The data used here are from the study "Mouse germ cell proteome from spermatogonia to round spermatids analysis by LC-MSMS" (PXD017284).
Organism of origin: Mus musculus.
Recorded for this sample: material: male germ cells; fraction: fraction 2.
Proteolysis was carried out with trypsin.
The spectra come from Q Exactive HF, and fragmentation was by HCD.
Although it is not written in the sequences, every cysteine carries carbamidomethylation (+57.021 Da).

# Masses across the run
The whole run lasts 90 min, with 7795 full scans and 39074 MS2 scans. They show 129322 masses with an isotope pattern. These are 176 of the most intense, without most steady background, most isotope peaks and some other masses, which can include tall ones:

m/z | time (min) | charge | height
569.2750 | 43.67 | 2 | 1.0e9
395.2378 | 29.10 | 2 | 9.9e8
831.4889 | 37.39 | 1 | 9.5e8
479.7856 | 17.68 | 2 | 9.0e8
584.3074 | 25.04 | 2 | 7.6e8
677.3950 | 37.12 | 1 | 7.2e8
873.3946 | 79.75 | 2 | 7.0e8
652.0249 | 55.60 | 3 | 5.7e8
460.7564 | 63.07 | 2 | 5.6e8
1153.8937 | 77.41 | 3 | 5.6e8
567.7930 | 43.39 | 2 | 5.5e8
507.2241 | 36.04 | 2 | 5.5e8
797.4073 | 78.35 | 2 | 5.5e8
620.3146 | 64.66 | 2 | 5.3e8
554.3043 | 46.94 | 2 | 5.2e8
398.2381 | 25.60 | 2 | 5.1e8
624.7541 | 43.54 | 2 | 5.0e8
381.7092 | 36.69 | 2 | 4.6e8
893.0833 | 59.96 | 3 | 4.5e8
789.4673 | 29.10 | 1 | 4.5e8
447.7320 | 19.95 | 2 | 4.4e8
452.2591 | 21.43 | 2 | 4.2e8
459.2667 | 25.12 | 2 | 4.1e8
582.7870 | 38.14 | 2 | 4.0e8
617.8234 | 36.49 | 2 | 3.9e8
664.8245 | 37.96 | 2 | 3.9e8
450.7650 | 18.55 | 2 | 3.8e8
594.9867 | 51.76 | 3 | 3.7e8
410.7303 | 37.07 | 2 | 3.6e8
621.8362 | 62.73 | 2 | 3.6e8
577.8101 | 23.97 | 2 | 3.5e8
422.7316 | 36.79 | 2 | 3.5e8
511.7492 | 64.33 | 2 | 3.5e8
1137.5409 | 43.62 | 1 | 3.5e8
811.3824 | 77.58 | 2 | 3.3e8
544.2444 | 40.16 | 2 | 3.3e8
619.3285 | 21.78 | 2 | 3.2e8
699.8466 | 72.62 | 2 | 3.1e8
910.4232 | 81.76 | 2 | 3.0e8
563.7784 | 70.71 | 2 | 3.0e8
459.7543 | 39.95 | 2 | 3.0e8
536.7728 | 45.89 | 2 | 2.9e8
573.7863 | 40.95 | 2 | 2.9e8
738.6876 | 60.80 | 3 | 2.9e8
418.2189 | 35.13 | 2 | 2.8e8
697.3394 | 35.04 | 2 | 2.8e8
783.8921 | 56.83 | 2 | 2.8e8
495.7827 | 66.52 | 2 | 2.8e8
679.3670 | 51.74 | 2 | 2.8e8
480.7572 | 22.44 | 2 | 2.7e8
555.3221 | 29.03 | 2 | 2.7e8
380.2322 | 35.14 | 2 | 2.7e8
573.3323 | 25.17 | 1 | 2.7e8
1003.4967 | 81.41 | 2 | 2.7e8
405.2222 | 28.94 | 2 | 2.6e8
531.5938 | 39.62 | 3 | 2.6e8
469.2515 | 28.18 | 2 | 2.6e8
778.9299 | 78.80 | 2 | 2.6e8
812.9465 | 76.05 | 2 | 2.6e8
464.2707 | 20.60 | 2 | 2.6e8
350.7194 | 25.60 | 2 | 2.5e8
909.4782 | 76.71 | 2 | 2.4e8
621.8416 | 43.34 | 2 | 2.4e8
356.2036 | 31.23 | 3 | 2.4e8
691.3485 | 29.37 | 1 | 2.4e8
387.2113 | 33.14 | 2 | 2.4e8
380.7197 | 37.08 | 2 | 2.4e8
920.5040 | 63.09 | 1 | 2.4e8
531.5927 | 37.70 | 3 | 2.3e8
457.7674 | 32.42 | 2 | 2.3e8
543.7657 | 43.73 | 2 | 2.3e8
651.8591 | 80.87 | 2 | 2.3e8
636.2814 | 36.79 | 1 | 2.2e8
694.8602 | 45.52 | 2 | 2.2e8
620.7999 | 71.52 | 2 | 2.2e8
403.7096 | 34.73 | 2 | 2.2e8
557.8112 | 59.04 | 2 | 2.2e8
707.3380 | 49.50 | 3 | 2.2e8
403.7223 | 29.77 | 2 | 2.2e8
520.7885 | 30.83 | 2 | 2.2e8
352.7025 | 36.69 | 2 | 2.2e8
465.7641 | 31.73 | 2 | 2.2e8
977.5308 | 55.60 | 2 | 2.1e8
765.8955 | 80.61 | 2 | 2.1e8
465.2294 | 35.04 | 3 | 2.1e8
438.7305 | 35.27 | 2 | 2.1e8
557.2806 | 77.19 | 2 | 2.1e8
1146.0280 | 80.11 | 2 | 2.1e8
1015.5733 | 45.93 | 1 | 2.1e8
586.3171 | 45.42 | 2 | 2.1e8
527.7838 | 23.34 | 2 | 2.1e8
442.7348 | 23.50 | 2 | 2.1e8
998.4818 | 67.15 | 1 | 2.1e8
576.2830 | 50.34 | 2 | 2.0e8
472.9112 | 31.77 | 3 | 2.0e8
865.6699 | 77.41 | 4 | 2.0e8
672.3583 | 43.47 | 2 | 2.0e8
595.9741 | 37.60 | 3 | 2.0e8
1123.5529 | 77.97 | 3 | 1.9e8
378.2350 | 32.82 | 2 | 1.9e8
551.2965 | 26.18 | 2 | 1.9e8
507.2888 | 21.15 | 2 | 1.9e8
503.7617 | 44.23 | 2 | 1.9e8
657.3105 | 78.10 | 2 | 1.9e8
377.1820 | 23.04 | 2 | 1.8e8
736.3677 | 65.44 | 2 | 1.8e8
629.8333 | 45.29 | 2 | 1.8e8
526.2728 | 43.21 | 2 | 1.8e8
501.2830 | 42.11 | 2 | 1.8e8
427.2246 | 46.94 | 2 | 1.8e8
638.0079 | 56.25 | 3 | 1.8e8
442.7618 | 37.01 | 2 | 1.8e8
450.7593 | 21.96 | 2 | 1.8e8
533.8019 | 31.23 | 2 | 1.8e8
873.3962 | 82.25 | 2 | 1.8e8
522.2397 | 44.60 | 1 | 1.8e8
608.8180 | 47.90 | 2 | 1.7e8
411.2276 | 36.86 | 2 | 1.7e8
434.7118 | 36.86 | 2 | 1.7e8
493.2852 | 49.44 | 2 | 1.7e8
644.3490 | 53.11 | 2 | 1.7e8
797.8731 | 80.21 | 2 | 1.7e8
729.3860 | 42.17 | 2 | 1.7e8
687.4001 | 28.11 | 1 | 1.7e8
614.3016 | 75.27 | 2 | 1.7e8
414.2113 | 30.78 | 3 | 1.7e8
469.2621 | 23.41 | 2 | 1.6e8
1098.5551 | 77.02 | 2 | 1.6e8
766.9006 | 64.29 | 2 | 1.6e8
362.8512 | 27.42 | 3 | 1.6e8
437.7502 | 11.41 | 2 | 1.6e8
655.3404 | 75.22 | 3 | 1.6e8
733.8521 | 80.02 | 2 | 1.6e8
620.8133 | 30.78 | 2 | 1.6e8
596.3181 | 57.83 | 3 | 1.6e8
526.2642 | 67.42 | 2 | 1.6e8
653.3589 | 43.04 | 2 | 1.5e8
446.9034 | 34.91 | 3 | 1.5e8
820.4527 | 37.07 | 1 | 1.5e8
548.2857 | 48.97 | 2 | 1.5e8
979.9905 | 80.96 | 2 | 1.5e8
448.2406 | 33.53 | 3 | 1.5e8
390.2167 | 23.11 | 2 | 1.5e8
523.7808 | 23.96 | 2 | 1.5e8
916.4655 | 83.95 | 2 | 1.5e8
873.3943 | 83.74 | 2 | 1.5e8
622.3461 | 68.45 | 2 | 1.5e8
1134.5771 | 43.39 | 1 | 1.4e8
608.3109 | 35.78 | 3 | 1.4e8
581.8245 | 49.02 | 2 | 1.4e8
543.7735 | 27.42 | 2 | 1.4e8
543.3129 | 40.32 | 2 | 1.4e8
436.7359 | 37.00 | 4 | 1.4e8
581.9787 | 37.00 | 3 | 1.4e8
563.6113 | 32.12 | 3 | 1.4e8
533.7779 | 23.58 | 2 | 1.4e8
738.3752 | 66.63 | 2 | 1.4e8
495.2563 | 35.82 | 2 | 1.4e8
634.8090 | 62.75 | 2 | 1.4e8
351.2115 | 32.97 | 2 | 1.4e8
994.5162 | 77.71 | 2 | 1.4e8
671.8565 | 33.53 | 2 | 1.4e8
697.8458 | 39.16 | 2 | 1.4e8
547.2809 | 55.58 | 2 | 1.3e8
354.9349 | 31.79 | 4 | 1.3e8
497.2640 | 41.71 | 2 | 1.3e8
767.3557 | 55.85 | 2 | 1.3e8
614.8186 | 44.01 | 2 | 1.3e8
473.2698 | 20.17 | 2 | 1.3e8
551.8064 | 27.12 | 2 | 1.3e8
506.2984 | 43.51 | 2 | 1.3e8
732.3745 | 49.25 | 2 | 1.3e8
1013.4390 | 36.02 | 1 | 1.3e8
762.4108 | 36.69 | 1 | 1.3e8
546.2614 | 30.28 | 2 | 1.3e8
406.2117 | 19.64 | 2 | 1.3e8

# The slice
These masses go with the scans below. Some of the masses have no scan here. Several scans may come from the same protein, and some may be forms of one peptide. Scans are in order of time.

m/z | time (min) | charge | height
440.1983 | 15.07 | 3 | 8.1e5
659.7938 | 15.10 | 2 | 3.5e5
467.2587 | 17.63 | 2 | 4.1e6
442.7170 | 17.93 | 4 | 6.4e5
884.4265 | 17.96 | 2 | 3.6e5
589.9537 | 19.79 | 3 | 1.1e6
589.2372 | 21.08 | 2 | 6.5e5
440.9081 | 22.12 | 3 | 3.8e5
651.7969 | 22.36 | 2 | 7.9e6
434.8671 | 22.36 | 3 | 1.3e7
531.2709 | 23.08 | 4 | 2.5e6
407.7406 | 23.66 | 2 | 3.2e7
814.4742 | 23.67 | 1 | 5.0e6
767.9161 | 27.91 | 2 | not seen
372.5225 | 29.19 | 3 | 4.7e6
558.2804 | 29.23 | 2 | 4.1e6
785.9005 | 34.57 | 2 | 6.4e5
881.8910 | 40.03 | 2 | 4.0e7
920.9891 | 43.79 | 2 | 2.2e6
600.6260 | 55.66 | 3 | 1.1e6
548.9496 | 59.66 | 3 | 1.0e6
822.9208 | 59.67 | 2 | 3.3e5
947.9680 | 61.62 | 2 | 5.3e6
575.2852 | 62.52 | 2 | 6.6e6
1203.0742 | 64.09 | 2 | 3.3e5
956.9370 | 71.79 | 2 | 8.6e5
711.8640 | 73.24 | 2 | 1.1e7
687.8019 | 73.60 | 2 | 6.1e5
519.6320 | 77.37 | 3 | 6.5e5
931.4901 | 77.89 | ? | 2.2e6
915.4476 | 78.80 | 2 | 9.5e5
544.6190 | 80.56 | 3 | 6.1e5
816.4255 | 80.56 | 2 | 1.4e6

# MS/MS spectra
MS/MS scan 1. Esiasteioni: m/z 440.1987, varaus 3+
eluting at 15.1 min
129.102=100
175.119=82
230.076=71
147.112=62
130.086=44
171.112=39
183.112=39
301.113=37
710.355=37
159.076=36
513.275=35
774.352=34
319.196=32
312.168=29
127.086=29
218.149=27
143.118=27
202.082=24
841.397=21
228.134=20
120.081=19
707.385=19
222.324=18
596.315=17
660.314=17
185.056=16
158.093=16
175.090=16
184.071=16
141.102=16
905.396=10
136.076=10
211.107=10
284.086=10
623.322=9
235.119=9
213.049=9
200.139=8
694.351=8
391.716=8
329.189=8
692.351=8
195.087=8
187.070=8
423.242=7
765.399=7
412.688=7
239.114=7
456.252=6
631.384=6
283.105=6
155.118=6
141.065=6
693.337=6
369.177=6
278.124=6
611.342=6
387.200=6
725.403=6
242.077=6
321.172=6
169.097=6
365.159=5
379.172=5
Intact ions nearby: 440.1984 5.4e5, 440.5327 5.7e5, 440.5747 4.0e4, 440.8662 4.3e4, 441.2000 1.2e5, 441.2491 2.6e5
Fragment ions:
y1-H2O+: 129.102
y1-NH3+: 130.086
y1+: 147.112
a2+: 200.139
b2-NH3+: 211.107
y2+: 218.149
b2+: 228.134
NDA internal: 301.113
y3+: 319.196
y7-NH3++: 379.172
y4+: 456.252
y5+: 513.275
y6-CH4SO+: 596.315
y6+: 660.314
y7-CH4SO+: 710.355
y7+: 774.352
y8-CH4SO+: 841.397
y8+: 905.396
Top candidate: INDAMNM(+15.99)GHTAK - 99%

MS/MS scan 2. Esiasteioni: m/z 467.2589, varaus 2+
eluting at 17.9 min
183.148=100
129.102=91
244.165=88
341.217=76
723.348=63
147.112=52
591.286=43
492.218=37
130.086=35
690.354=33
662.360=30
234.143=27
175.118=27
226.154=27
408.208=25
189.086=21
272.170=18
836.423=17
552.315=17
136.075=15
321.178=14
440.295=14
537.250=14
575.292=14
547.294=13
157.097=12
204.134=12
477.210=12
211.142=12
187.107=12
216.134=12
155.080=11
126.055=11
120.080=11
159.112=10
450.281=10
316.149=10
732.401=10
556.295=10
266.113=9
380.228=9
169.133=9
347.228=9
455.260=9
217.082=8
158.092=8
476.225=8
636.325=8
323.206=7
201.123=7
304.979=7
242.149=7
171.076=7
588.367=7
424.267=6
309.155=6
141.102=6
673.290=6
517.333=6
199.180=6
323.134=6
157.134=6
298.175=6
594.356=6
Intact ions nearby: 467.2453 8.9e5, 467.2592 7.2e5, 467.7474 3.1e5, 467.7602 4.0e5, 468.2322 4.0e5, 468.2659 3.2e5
Fragment ions:
y1-H2O+: 129.102
y1-NH3+: 130.086
y1+: 147.112
a2+: 158.092
y2-H2O+: 226.154
y2+: 244.165
b3-NH3+: 266.113
GPGP internal: 309.155
b4-NH3+: 323.134
y3-H2O+: 323.206
y3+: 341.217
b6-H2O+: 476.225
b6-NH3+: 477.210
b7-H2O+: 575.292
y6+: 594.356
a8+: 662.360
b8+: 690.354
Top candidate: QGPGPGVPPK - 99%

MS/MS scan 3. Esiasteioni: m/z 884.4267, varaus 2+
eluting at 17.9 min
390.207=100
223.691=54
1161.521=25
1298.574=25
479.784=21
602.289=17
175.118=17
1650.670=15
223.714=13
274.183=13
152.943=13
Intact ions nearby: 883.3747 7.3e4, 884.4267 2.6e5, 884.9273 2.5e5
Fragment ions:
y1+: 175.118
y4+: 390.207
y6+: 602.289
y11+: 1161.521
y12+: 1298.574
Top candidate: KNNIHCNTIAPN(+0.98)AGSR - 90%

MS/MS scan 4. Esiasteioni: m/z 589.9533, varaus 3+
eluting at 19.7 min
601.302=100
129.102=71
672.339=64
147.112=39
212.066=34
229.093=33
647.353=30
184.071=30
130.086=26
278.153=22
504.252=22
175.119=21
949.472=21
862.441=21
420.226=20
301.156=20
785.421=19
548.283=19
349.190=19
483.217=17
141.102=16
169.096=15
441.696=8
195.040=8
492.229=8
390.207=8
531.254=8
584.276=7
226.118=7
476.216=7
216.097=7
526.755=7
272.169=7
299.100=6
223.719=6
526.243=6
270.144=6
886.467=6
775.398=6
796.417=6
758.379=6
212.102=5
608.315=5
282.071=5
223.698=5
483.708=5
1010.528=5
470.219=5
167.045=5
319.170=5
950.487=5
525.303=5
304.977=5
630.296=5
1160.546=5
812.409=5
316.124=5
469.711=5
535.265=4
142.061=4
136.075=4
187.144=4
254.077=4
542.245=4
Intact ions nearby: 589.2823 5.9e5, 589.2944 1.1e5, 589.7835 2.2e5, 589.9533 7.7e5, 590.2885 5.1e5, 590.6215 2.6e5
Fragment ions:
y1+: 175.119
AGS internal: 216.097
b2-NH3+: 226.118
y6++: 301.156
y3+: 319.170
y4+: 390.207
b7++: 441.696
b8-H2O++: 483.217
b8-NH3++: 483.708
b8++: 492.229
y5+: 504.252
b10++: 584.276
y6+: 601.302
b5+: 608.315
y7+: 672.339
y8+: 785.421
y9+: 886.467
y11+: 1160.546
Top candidate: KNN(+0.98)IHCNTIAPNAGSR - 70%; else KN(+0.98)NIHCNTIAPNAGSR - 25%
The site of the modification is ambiguous.

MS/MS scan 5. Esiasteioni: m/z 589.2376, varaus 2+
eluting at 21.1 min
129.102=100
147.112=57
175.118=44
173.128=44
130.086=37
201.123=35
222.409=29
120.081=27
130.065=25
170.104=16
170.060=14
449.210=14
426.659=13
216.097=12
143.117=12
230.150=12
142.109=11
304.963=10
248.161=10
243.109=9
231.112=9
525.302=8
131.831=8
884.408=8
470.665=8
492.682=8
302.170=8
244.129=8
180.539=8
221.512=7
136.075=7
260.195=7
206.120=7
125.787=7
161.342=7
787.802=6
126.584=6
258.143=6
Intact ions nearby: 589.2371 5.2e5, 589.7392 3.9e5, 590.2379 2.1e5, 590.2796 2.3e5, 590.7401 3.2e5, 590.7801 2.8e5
Fragment ions: no assignments
Top candidate: no reliable match

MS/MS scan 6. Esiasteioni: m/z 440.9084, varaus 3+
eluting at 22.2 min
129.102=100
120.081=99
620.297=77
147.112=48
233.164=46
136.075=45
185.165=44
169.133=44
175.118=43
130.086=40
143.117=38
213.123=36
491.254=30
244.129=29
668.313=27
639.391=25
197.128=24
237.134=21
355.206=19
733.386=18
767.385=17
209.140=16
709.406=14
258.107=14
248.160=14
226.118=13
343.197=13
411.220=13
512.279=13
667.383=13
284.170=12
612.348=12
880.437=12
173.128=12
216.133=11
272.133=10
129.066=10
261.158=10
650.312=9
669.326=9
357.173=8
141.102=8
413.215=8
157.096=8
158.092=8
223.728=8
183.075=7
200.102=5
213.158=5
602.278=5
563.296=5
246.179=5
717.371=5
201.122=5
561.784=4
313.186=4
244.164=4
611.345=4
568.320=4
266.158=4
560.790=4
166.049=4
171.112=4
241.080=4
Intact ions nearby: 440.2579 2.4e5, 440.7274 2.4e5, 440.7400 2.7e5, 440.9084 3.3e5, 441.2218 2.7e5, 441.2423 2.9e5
Fragment ions:
y1-H2O+: 129.102
y1-NH3+: 130.086
imm Y: 136.075
y1+: 147.112
b3++: 157.096
y2+: 246.179
b3+: 313.186
y3-NH3+: 343.197
y6+: 717.371
y7+: 880.437
Top candidate: KPSKYDLENVK - 90%

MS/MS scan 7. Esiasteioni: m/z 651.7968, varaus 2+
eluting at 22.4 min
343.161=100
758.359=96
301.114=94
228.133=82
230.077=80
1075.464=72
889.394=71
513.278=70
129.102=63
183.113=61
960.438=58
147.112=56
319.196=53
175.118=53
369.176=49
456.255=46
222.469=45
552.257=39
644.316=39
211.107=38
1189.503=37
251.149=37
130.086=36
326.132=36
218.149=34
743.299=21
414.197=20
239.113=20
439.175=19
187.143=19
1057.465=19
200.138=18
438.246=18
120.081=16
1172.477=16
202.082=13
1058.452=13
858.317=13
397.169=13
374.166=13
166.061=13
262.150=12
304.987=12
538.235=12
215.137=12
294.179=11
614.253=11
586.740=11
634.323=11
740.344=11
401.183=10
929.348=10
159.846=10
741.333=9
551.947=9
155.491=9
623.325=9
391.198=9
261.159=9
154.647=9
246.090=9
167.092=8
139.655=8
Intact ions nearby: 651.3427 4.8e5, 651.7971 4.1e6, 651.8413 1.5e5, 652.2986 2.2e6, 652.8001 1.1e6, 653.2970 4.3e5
Compared with scan 1, the neutral mass is about 16.00 Da lighter. Recurring here: that scan's b2+, y1+, y2+, y3+, y4+ and y5+. Moved by the same mass: scan 1's y6+ to 644.316, y7+ to 758.359, y8+ to 889.394.
Fragment ions:
y1-H2O+: 129.102
y1-NH3+: 130.086
y1+: 147.112
a2+: 200.138
ND-CO internal: 202.082
b2-NH3+: 211.107
y2+: 218.149
b2+: 228.133
ND internal: 230.077
HT internal: 239.113
MN internal: 246.090
NDA internal: 301.114
y3+: 319.196
b3-NH3+: 326.132
b3+: 343.161
b4-NH3+: 397.169
b4+: 414.197
y4-H2O+: 438.246
y4+: 456.255
y5+: 513.278
y10++: 538.235
y11-NH3++: 586.740
y6+: 644.316
y7-H2O+: 740.344
y7-NH3+: 741.333
y7+: 758.359
y8+: 889.394
y9+: 960.438
y10+: 1075.464
y11-NH3+: 1172.477
y11+: 1189.503
Top candidate: INDAMNMGHTAK - 99%

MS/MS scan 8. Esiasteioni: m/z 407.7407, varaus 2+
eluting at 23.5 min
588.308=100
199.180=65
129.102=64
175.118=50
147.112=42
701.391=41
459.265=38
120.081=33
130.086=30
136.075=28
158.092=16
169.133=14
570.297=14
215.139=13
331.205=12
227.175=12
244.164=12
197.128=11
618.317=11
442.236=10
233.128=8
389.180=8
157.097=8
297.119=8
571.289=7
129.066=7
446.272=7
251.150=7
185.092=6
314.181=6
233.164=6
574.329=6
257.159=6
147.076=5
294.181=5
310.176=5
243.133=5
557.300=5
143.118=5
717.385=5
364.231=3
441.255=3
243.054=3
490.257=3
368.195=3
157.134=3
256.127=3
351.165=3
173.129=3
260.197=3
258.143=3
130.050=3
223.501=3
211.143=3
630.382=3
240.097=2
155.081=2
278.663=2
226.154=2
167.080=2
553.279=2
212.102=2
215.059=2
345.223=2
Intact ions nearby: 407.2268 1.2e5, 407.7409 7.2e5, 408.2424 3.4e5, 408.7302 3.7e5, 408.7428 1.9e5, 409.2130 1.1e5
Fragment ions:
GV-CO internal: 129.102
GV internal: 157.097
y1-NH3+: 158.092
y1+: 175.118
a2+: 199.180
LE-CO internal: 215.139
b2+: 227.175
LE internal: 243.133
y2-NH3+: 257.159
y3-NH3+: 314.181
y3+: 331.205
y4-H2O+: 441.255
y4-NH3+: 442.236
y4+: 459.265
y5-H2O+: 570.297
y5+: 588.308
y6+: 701.391
Top candidate: LLEQGVR - 99%

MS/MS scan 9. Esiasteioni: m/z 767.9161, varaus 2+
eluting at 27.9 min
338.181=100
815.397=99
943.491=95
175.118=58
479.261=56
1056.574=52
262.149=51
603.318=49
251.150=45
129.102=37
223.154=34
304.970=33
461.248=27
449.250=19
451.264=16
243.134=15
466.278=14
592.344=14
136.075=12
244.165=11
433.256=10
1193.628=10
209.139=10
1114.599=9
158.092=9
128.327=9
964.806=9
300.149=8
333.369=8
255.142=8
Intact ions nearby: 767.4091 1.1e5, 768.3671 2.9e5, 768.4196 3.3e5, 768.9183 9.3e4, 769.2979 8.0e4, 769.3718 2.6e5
Fragment ions:
y1-NH3+: 158.092
y1+: 175.118
HI-CO internal: 223.154
b2+: 243.134
HI internal: 251.150
a4+: 451.264
b4-H2O+: 461.248
b4+: 479.261
b5+: 592.344
y5+: 603.318
y7+: 815.397
y8+: 943.491
y9+: 1056.574
y10+: 1193.628
Top candidate: ELVHIKPDQSNVR - 99%

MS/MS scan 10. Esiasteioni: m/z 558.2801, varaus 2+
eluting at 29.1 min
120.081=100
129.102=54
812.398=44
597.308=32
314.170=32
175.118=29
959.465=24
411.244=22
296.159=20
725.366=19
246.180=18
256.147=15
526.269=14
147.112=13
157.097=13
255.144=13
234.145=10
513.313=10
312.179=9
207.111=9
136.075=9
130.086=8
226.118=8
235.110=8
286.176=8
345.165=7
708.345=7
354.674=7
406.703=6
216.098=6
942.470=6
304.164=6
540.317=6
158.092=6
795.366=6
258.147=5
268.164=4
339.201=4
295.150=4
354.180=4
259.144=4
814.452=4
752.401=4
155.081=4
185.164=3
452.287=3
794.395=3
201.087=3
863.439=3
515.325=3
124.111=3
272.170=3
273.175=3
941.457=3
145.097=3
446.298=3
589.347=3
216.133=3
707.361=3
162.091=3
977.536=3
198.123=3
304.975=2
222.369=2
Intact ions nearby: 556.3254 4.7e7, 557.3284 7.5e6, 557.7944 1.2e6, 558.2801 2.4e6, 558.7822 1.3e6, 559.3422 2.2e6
Fragment ions:
imm F: 120.081
a2+: 129.102
b2+: 157.097
y1-NH3+: 158.092
y1+: 175.118
SQ internal: 216.098
y2-NH3+: 295.150
b3+: 304.164
y2+: 312.179
y6-H2O++: 354.180
y6-NH3++: 354.674
y7++: 406.703
y3+: 411.244
y4+: 526.269
y5+: 597.308
y6-H2O+: 707.361
y6-NH3+: 708.345
y6+: 725.366
y7-H2O+: 794.395
y7-NH3+: 795.366
y7+: 812.398
y8+: 959.465
Top candidate: GVFSQADVHR - 99%

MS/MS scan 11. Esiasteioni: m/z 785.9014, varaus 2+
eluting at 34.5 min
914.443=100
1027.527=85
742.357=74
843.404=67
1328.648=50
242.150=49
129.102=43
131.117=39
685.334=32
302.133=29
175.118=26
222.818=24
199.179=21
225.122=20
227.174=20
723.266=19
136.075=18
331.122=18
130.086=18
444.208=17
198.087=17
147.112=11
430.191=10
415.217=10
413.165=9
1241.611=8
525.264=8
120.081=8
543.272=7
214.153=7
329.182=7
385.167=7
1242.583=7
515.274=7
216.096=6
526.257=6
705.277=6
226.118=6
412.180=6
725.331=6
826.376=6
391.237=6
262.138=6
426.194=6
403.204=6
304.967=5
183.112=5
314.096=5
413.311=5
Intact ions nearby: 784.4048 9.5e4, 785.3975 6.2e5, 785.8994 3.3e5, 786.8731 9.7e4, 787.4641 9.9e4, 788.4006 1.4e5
Fragment ions:
y1+: 175.118
QS-H2O internal: 198.087
a2+: 214.153
QS internal: 216.096
b2-NH3+: 225.122
GPA internal: 226.118
b2+: 242.150
SDV internal: 302.133
b3+: 329.182
QSD internal: 331.122
y3+: 403.204
SDVL internal: 415.217
b4-H2O+: 426.194
QSDV internal: 430.191
b4+: 444.208
b5-H2O+: 525.264
b5-NH3+: 526.257
b5+: 543.272
y6+: 685.334
y7-NH3+: 725.331
y7+: 742.357
y8-NH3+: 826.376
y8+: 843.404
y9+: 914.443
y10+: 1027.527
y12+: 1241.611
y13+: 1328.648
Top candidate: LQSDVLATGPANNNR via the M+1 peak - 99%

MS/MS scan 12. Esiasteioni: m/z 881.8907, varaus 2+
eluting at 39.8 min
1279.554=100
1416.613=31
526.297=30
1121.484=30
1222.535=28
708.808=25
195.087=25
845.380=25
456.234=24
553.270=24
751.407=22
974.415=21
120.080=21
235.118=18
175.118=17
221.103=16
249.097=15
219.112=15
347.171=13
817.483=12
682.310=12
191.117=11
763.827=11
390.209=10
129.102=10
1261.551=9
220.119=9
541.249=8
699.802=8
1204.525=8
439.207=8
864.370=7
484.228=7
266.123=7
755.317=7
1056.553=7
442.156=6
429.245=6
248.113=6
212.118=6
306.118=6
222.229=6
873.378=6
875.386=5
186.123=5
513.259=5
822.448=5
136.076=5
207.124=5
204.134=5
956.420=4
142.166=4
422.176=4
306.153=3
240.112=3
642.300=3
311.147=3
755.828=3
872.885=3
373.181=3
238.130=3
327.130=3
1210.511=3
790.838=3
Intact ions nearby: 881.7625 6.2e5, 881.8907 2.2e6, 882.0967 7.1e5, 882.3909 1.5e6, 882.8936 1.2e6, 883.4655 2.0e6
Fragment ions:
imm F: 120.080
imm Y: 136.076
y1+: 175.118
a2+: 191.117
HG internal: 195.087
b2+: 219.112
QH-CO internal: 238.130
QH internal: 266.123
b3+: 347.171
y3-NH3+: 373.181
y3+: 390.209
a4+: 456.234
b4+: 484.228
b5+: 541.249
y4+: 553.270
b6+: 642.300
y5+: 682.310
y11-H2O++: 699.802
y11++: 708.808
y12-H2O++: 763.827
y6+: 845.380
precursor-H2O++: 872.885
precursor-NH3++: 873.378
y7+: 974.415
y8+: 1121.484
y9-H2O+: 1204.525
b10+: 1210.511
y9+: 1222.535
y10-H2O+: 1261.551
y10+: 1279.554
y11+: 1416.613
Top candidate: FAQHGTFEYEYSQR - 99%
Further peaks fit a co-eluting peptide: PNDDTFGKPSTPTEVPHAPGAPPQGK [z=3] - y2+ 204.134, b3+ 327.130, y4+ 429.245, b4+ 442.156, y5+ 526.297, y8+ 751.407, y9+ 822.448, b8+ 875.386, y11+ 1056.553

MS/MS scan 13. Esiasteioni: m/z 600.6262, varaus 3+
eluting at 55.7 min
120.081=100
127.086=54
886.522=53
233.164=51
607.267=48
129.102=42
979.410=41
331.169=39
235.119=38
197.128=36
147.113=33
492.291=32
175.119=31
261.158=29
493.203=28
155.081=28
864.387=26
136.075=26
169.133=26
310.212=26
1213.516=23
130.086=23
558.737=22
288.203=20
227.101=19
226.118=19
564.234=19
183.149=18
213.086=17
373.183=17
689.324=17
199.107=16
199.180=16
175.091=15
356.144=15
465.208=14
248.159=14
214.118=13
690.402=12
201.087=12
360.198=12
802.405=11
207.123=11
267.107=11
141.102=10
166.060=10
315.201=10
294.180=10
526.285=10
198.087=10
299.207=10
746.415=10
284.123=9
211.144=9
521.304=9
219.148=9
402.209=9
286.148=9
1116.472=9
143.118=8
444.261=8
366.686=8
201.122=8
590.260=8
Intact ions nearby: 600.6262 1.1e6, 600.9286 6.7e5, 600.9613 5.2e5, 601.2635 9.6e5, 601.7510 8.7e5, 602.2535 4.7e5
Fragment ions:
imm F: 120.081
y1+: 175.119
VGG internal: 214.118
a2+: 233.164
b2+: 261.158
y2+: 288.203
y9++: 558.737
y10++: 607.267
y7+: 864.387
y8+: 979.410
y9+: 1116.472
y10+: 1213.516
Top candidate: IFVGGIPHN(+0.98)CGETELR - 90%

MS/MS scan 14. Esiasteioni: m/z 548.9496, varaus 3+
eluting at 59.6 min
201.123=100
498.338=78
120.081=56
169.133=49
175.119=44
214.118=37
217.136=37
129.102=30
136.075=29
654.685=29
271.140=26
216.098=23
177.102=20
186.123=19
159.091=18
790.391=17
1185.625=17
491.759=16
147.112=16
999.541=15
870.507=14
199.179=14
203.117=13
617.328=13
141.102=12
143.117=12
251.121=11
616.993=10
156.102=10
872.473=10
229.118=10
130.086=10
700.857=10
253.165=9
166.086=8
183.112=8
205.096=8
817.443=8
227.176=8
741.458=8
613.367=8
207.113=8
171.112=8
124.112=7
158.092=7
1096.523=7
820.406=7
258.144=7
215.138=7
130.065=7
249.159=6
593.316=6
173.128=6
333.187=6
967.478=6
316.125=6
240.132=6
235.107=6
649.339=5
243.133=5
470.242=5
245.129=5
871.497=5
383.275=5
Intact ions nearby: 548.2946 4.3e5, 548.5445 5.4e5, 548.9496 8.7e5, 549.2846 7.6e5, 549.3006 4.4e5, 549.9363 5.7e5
Fragment ions:
y1-NH3+: 158.092
imm W: 159.091
y1+: 175.119
a2+: 217.136
b2+: 245.129
y3-H2O+: 383.275
y8-NH3++: 491.759
y4+: 498.338
y9++: 593.316
y5+: 613.367
y11++: 700.857
y6+: 741.458
y7+: 870.507
y8+: 999.541
y9+: 1185.625
Top candidate: IMSQWEEKDPLLR - 99%

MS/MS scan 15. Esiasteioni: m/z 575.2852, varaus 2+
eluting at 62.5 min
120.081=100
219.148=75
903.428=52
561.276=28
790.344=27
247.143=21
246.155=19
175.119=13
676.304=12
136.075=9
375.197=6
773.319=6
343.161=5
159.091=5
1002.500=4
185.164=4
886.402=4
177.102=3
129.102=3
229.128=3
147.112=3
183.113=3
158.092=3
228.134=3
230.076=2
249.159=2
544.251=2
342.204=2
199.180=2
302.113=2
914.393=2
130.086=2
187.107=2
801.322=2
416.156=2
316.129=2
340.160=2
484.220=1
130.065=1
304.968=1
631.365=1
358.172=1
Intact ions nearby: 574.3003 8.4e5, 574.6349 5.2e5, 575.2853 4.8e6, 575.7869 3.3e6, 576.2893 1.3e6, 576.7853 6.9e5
Fragment ions:
imm F: 120.081
y1-NH3+: 158.092
imm W: 159.091
y1+: 175.119
a2+: 219.148
LN internal: 228.134
y2-NH3+: 229.128
ND internal: 230.076
y2+: 246.155
b2+: 247.143
DW internal: 302.113
WE internal: 316.129
LND internal: 343.161
y3-NH3+: 358.172
y3+: 375.197
NDW internal: 416.156
y4-NH3+: 544.251
y4+: 561.276
y5+: 676.304
y6-NH3+: 773.319
y6+: 790.344
b7-H2O+: 886.402
y7+: 903.428
y8+: 1002.500
Top candidate: FVLNDWEAR - 99%

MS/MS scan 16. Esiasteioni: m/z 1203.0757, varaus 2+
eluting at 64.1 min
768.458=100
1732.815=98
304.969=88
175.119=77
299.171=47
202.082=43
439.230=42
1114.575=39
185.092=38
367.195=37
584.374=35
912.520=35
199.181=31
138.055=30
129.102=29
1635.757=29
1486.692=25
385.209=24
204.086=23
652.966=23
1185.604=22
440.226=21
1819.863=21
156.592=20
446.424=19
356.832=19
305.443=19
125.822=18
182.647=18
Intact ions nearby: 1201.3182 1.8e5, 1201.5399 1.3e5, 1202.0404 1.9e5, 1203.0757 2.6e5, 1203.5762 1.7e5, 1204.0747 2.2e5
Fragment ions:
y1-H2O+: 129.102
b2+: 202.082
SPSI internal: 385.209
y6+: 584.374
y8+: 768.458
y10+: 912.520
y12+: 1114.575
y13+: 1185.604
y17+: 1635.757
y18+: 1732.815
y19+: 1819.863
Top candidate: NSSPSISPN(+0.98)TSFASDGSPSPLGGIK - 85%

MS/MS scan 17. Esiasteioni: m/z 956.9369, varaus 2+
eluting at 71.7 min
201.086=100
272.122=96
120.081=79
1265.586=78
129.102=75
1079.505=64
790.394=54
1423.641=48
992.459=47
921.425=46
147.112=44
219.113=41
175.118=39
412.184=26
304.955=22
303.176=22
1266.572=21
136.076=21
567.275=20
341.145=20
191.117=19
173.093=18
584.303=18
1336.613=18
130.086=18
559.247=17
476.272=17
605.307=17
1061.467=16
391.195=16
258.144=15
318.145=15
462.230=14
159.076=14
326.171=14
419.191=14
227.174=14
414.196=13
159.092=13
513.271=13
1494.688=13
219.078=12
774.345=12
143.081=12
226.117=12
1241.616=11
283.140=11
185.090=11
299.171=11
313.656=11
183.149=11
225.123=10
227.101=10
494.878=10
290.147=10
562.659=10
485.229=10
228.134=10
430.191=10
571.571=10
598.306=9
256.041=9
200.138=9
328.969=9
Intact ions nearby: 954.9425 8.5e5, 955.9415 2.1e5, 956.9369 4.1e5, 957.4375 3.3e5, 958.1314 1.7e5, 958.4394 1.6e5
Fragment ions:
imm F: 120.081
y1-H2O+: 129.102
y1-NH3+: 130.086
y1+: 147.112
AS internal: 159.076
imm W: 159.092
a2+: 173.093
AF-CO internal: 191.117
b2+: 201.086
AF internal: 219.113
y2-H2O+: 258.144
b3+: 272.122
AFA internal: 290.147
a4+: 391.195
b4+: 419.191
y4+: 476.272
b6-H2O+: 559.247
y5+: 605.307
y7+: 790.394
b9+: 921.425
b10+: 992.459
y10+: 1079.505
y11+: 1265.586
y12+: 1336.613
y13+: 1423.641
y14+: 1494.688
Top candidate: AEAFASAWSAMGQETVEK - 99%

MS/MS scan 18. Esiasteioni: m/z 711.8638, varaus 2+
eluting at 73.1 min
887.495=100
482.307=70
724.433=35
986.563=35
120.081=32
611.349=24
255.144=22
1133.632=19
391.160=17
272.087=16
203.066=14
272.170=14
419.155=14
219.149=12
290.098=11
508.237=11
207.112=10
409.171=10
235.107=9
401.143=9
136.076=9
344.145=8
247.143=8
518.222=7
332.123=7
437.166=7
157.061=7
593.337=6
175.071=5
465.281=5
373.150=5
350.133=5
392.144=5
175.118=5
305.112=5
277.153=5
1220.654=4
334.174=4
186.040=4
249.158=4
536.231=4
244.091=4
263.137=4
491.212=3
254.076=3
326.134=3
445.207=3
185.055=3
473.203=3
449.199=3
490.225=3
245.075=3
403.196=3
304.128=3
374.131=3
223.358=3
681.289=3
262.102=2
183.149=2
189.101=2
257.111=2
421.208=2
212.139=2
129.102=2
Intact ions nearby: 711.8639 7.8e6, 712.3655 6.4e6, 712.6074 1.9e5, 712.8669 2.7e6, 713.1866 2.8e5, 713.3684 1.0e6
Fragment ions:
imm F: 120.081
a2+: 175.071
y1+: 175.118
b2-H2O+: 185.055
b2+: 203.066
a3+: 262.102
b3-H2O+: 272.087
b3+: 290.098
a4+: 409.171
b4-H2O+: 419.155
b4+: 437.166
y8+: 986.563
y9+: 1133.632
y10+: 1220.654
Top candidate: DSSFQSRQVGRR - 35%

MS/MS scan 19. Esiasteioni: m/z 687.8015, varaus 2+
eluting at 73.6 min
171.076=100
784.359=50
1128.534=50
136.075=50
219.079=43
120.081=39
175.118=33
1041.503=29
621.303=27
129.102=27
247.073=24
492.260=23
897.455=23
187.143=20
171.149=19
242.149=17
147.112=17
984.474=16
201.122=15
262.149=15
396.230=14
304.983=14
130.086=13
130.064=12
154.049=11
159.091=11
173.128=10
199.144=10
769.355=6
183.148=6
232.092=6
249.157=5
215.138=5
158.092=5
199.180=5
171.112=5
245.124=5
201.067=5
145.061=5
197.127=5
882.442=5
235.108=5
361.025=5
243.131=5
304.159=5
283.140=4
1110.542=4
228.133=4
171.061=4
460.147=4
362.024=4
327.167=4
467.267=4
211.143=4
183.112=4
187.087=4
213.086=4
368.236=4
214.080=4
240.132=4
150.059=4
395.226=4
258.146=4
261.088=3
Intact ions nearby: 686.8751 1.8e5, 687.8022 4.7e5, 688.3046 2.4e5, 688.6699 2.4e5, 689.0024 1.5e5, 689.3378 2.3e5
Fragment ions: no assignments
Top candidate: unknown

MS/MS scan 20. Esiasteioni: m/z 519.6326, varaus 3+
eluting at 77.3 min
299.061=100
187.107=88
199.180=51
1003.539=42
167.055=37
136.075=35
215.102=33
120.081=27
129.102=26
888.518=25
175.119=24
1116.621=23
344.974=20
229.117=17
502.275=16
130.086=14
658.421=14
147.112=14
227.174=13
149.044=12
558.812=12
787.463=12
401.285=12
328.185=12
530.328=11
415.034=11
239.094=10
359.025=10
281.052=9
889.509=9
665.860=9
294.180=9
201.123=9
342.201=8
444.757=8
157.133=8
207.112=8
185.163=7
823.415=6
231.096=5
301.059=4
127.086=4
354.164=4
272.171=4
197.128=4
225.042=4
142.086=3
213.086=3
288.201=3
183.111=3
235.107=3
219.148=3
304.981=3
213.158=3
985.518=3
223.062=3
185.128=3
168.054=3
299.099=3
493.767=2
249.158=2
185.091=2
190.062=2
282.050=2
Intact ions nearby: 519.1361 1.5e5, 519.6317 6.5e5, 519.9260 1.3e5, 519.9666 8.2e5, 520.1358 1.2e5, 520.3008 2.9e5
Fragment ions:
y1+: 175.119
a2+: 199.180
b2+: 227.174
y2+: 288.201
LDV internal: 328.185
b3+: 342.201
y3+: 401.285
y7++: 444.757
y8++: 502.275
y4+: 530.328
y9++: 558.812
y5+: 658.421
y11++: 665.860
y6+: 787.463
y7+: 888.518
y8-H2O+: 985.518
y8+: 1003.539
y9+: 1116.621
Top candidate: LLDVLDTEKELLR - 99%

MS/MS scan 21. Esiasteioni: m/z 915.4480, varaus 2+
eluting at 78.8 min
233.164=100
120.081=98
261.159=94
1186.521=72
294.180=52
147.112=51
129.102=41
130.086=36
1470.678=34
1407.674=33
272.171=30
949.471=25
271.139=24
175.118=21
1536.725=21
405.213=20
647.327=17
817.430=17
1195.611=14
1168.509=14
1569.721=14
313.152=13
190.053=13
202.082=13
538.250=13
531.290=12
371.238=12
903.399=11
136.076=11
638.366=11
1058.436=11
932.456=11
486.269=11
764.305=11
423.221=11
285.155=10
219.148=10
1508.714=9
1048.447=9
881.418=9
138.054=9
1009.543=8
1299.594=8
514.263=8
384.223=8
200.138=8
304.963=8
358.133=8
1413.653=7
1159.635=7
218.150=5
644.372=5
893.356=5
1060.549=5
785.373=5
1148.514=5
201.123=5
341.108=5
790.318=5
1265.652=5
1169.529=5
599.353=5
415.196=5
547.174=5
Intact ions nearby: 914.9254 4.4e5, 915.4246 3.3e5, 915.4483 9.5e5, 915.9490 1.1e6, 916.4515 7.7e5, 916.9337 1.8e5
Fragment ions:
imm F: 120.081
y1-H2O+: 129.102
y1-NH3+: 130.086
y1+: 147.112
a2+: 233.164
b2+: 261.159
VGN internal: 271.139
GNL internal: 285.155
y2+: 294.180
VGNL internal: 384.223
y3-H2O+: 405.213
y3+: 423.221
b5-NH3+: 514.263
b5+: 531.290
y4+: 538.250
b6+: 644.372
y14++: 785.373
y7+: 881.418
b9-NH3+: 932.456
b9+: 949.471
y10-H2O+: 1168.509
y10+: 1186.521
y11+: 1299.594
b13+: 1407.674
y12+: 1413.653
y13+: 1470.678
a14+: 1508.714
b14+: 1536.725
y14+: 1569.721
Top candidate: LFVGNLPADITEDEFK + a sodium ion in place of a proton (+21.982 Da) (site open) - 90%

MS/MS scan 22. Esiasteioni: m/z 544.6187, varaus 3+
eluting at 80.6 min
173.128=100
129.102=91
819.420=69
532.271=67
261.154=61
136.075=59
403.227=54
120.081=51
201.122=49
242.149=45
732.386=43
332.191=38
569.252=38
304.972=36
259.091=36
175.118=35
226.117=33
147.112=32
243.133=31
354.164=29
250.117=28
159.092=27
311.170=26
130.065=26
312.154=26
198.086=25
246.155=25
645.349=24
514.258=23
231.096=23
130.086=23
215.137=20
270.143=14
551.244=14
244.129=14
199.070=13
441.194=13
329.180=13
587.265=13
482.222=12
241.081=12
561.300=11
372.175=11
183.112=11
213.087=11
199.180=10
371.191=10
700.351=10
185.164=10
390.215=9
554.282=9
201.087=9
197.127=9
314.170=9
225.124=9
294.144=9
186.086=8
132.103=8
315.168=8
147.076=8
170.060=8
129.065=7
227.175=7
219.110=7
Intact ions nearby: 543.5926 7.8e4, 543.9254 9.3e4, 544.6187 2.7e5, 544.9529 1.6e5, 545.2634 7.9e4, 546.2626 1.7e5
Fragment ions:
y1-H2O+: 129.102
y1-NH3+: 130.086
y1+: 147.112
a2+: 231.096
b2-H2O+: 241.081
y2-NH3+: 244.129
b2+: 259.091
y2+: 261.154
LQS-H2O internal: 311.170
LEA internal: 314.170
y3-NH3+: 315.168
LQS internal: 329.180
y3+: 332.191
b3-H2O+: 354.164
ELQ internal: 371.191
b3+: 372.175
y4+: 403.227
b4-H2O+: 482.222
y5-H2O+: 514.258
y5+: 532.271
b5-H2O+: 569.252
b5+: 587.265
y6+: 645.349
b6+: 700.351
y7+: 732.386
y8+: 819.420
Top candidate: EELQSLISSLEAANK - 99%

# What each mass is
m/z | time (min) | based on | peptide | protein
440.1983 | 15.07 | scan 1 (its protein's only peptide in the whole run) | INDAMNM(+15.99)GHTAK | Coq9 (rests on one peptide)
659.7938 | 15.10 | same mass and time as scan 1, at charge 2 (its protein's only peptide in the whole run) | INDAMNM(+15.99)GHTAK | Coq9 (rests on one peptide)
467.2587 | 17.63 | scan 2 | QGPGPGVPPK | Pold1
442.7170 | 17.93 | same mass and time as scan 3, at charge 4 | KNNIHCNTIAPN(+0.98)AGSR | Hsd17b4
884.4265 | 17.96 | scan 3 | KNNIHCNTIAPN(+0.98)AGSR | Hsd17b4
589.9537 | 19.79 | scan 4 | KNN(+0.98)IHCNTIAPNAGSR (site uncertain) | Hsd17b4
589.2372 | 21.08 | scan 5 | no label | -
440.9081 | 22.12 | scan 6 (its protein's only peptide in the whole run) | KPSKYDLENVK | Casz1 (rests on one peptide)
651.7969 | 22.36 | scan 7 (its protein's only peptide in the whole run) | INDAMNMGHTAK | Coq9 (rests on one peptide)
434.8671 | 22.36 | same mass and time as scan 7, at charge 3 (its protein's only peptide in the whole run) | INDAMNMGHTAK | Coq9 (rests on one peptide)
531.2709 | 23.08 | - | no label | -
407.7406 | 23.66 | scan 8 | LLEQGVR | Pold1
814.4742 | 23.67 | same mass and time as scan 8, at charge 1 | LLEQGVR | Pold1
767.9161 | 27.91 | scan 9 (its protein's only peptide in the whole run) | ELVHIKPDQSNVR | Slc12a4 (rests on one peptide)
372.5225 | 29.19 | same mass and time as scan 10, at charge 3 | GVFSQADVHR | Rel
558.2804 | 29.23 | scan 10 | GVFSQADVHR | Rel
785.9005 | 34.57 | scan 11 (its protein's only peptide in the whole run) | LQSDVLATGPANNNR via the M+1 peak | Dennd5b (rests on one peptide)
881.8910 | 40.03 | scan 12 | FAQHGTFEYEYSQR | Sfpq
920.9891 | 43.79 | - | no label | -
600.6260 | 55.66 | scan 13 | IFVGGIPHN(+0.98)CGETELR | Dazap1
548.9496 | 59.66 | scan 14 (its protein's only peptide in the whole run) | IMSQWEEKDPLLR | Dennd5b (rests on one peptide)
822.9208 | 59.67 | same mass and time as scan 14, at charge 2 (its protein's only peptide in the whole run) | IMSQWEEKDPLLR | Dennd5b (rests on one peptide)
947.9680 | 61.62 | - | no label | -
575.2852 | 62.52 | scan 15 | FVLNDWEAR | Rel
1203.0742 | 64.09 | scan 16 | NSSPSISPN(+0.98)TSFASDGSPSPLGGIK | Xrn2
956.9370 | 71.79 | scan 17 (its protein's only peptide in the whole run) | AEAFASAWSAMGQETVEK | Commd10 (rests on one peptide)
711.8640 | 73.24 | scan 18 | DSSFQSRQVGRR (only a guess) | Pold1, if the peptide is right
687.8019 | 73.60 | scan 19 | no label | -
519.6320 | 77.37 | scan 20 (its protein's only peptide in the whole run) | LLDVLDTEKELLR | Ccdc91 (rests on one peptide)
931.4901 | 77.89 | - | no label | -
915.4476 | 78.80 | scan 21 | LFVGNLPADITEDEFK with a sodium ion in place of a proton (+21.982 Da); the site is not settled | Sfpq
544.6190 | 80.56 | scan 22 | EELQSLISSLEAANK | Commd8
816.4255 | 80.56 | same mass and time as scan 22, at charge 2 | EELQSLISSLEAANK | Commd8

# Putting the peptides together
- Scans 2 and 8: 2 peptides of DNA polymerase delta catalytic subunit (Pold1, P52431). These scans cover residues 7-16 and 224-230 of its 1105 residues. Scan 18 may belong here too.
- Scans 10 and 15: 2 peptides of Proto-oncogene c-Rel (Rel, P15307). These scans cover residues 220-238 of its 587 residues.
- Scans 11 and 14: 2 peptides of DENN domain-containing protein 5B (Dennd5b, A2RSQ0). These scans cover residues 575-587 and 658-672 of its 1274 residues.
- Scans 12 and 21: 2 peptides of Splicing factor, proline- and glutamine-rich (Sfpq, Q8VIJ6). These scans cover residues 291-306 and 472-485 of its 699 residues.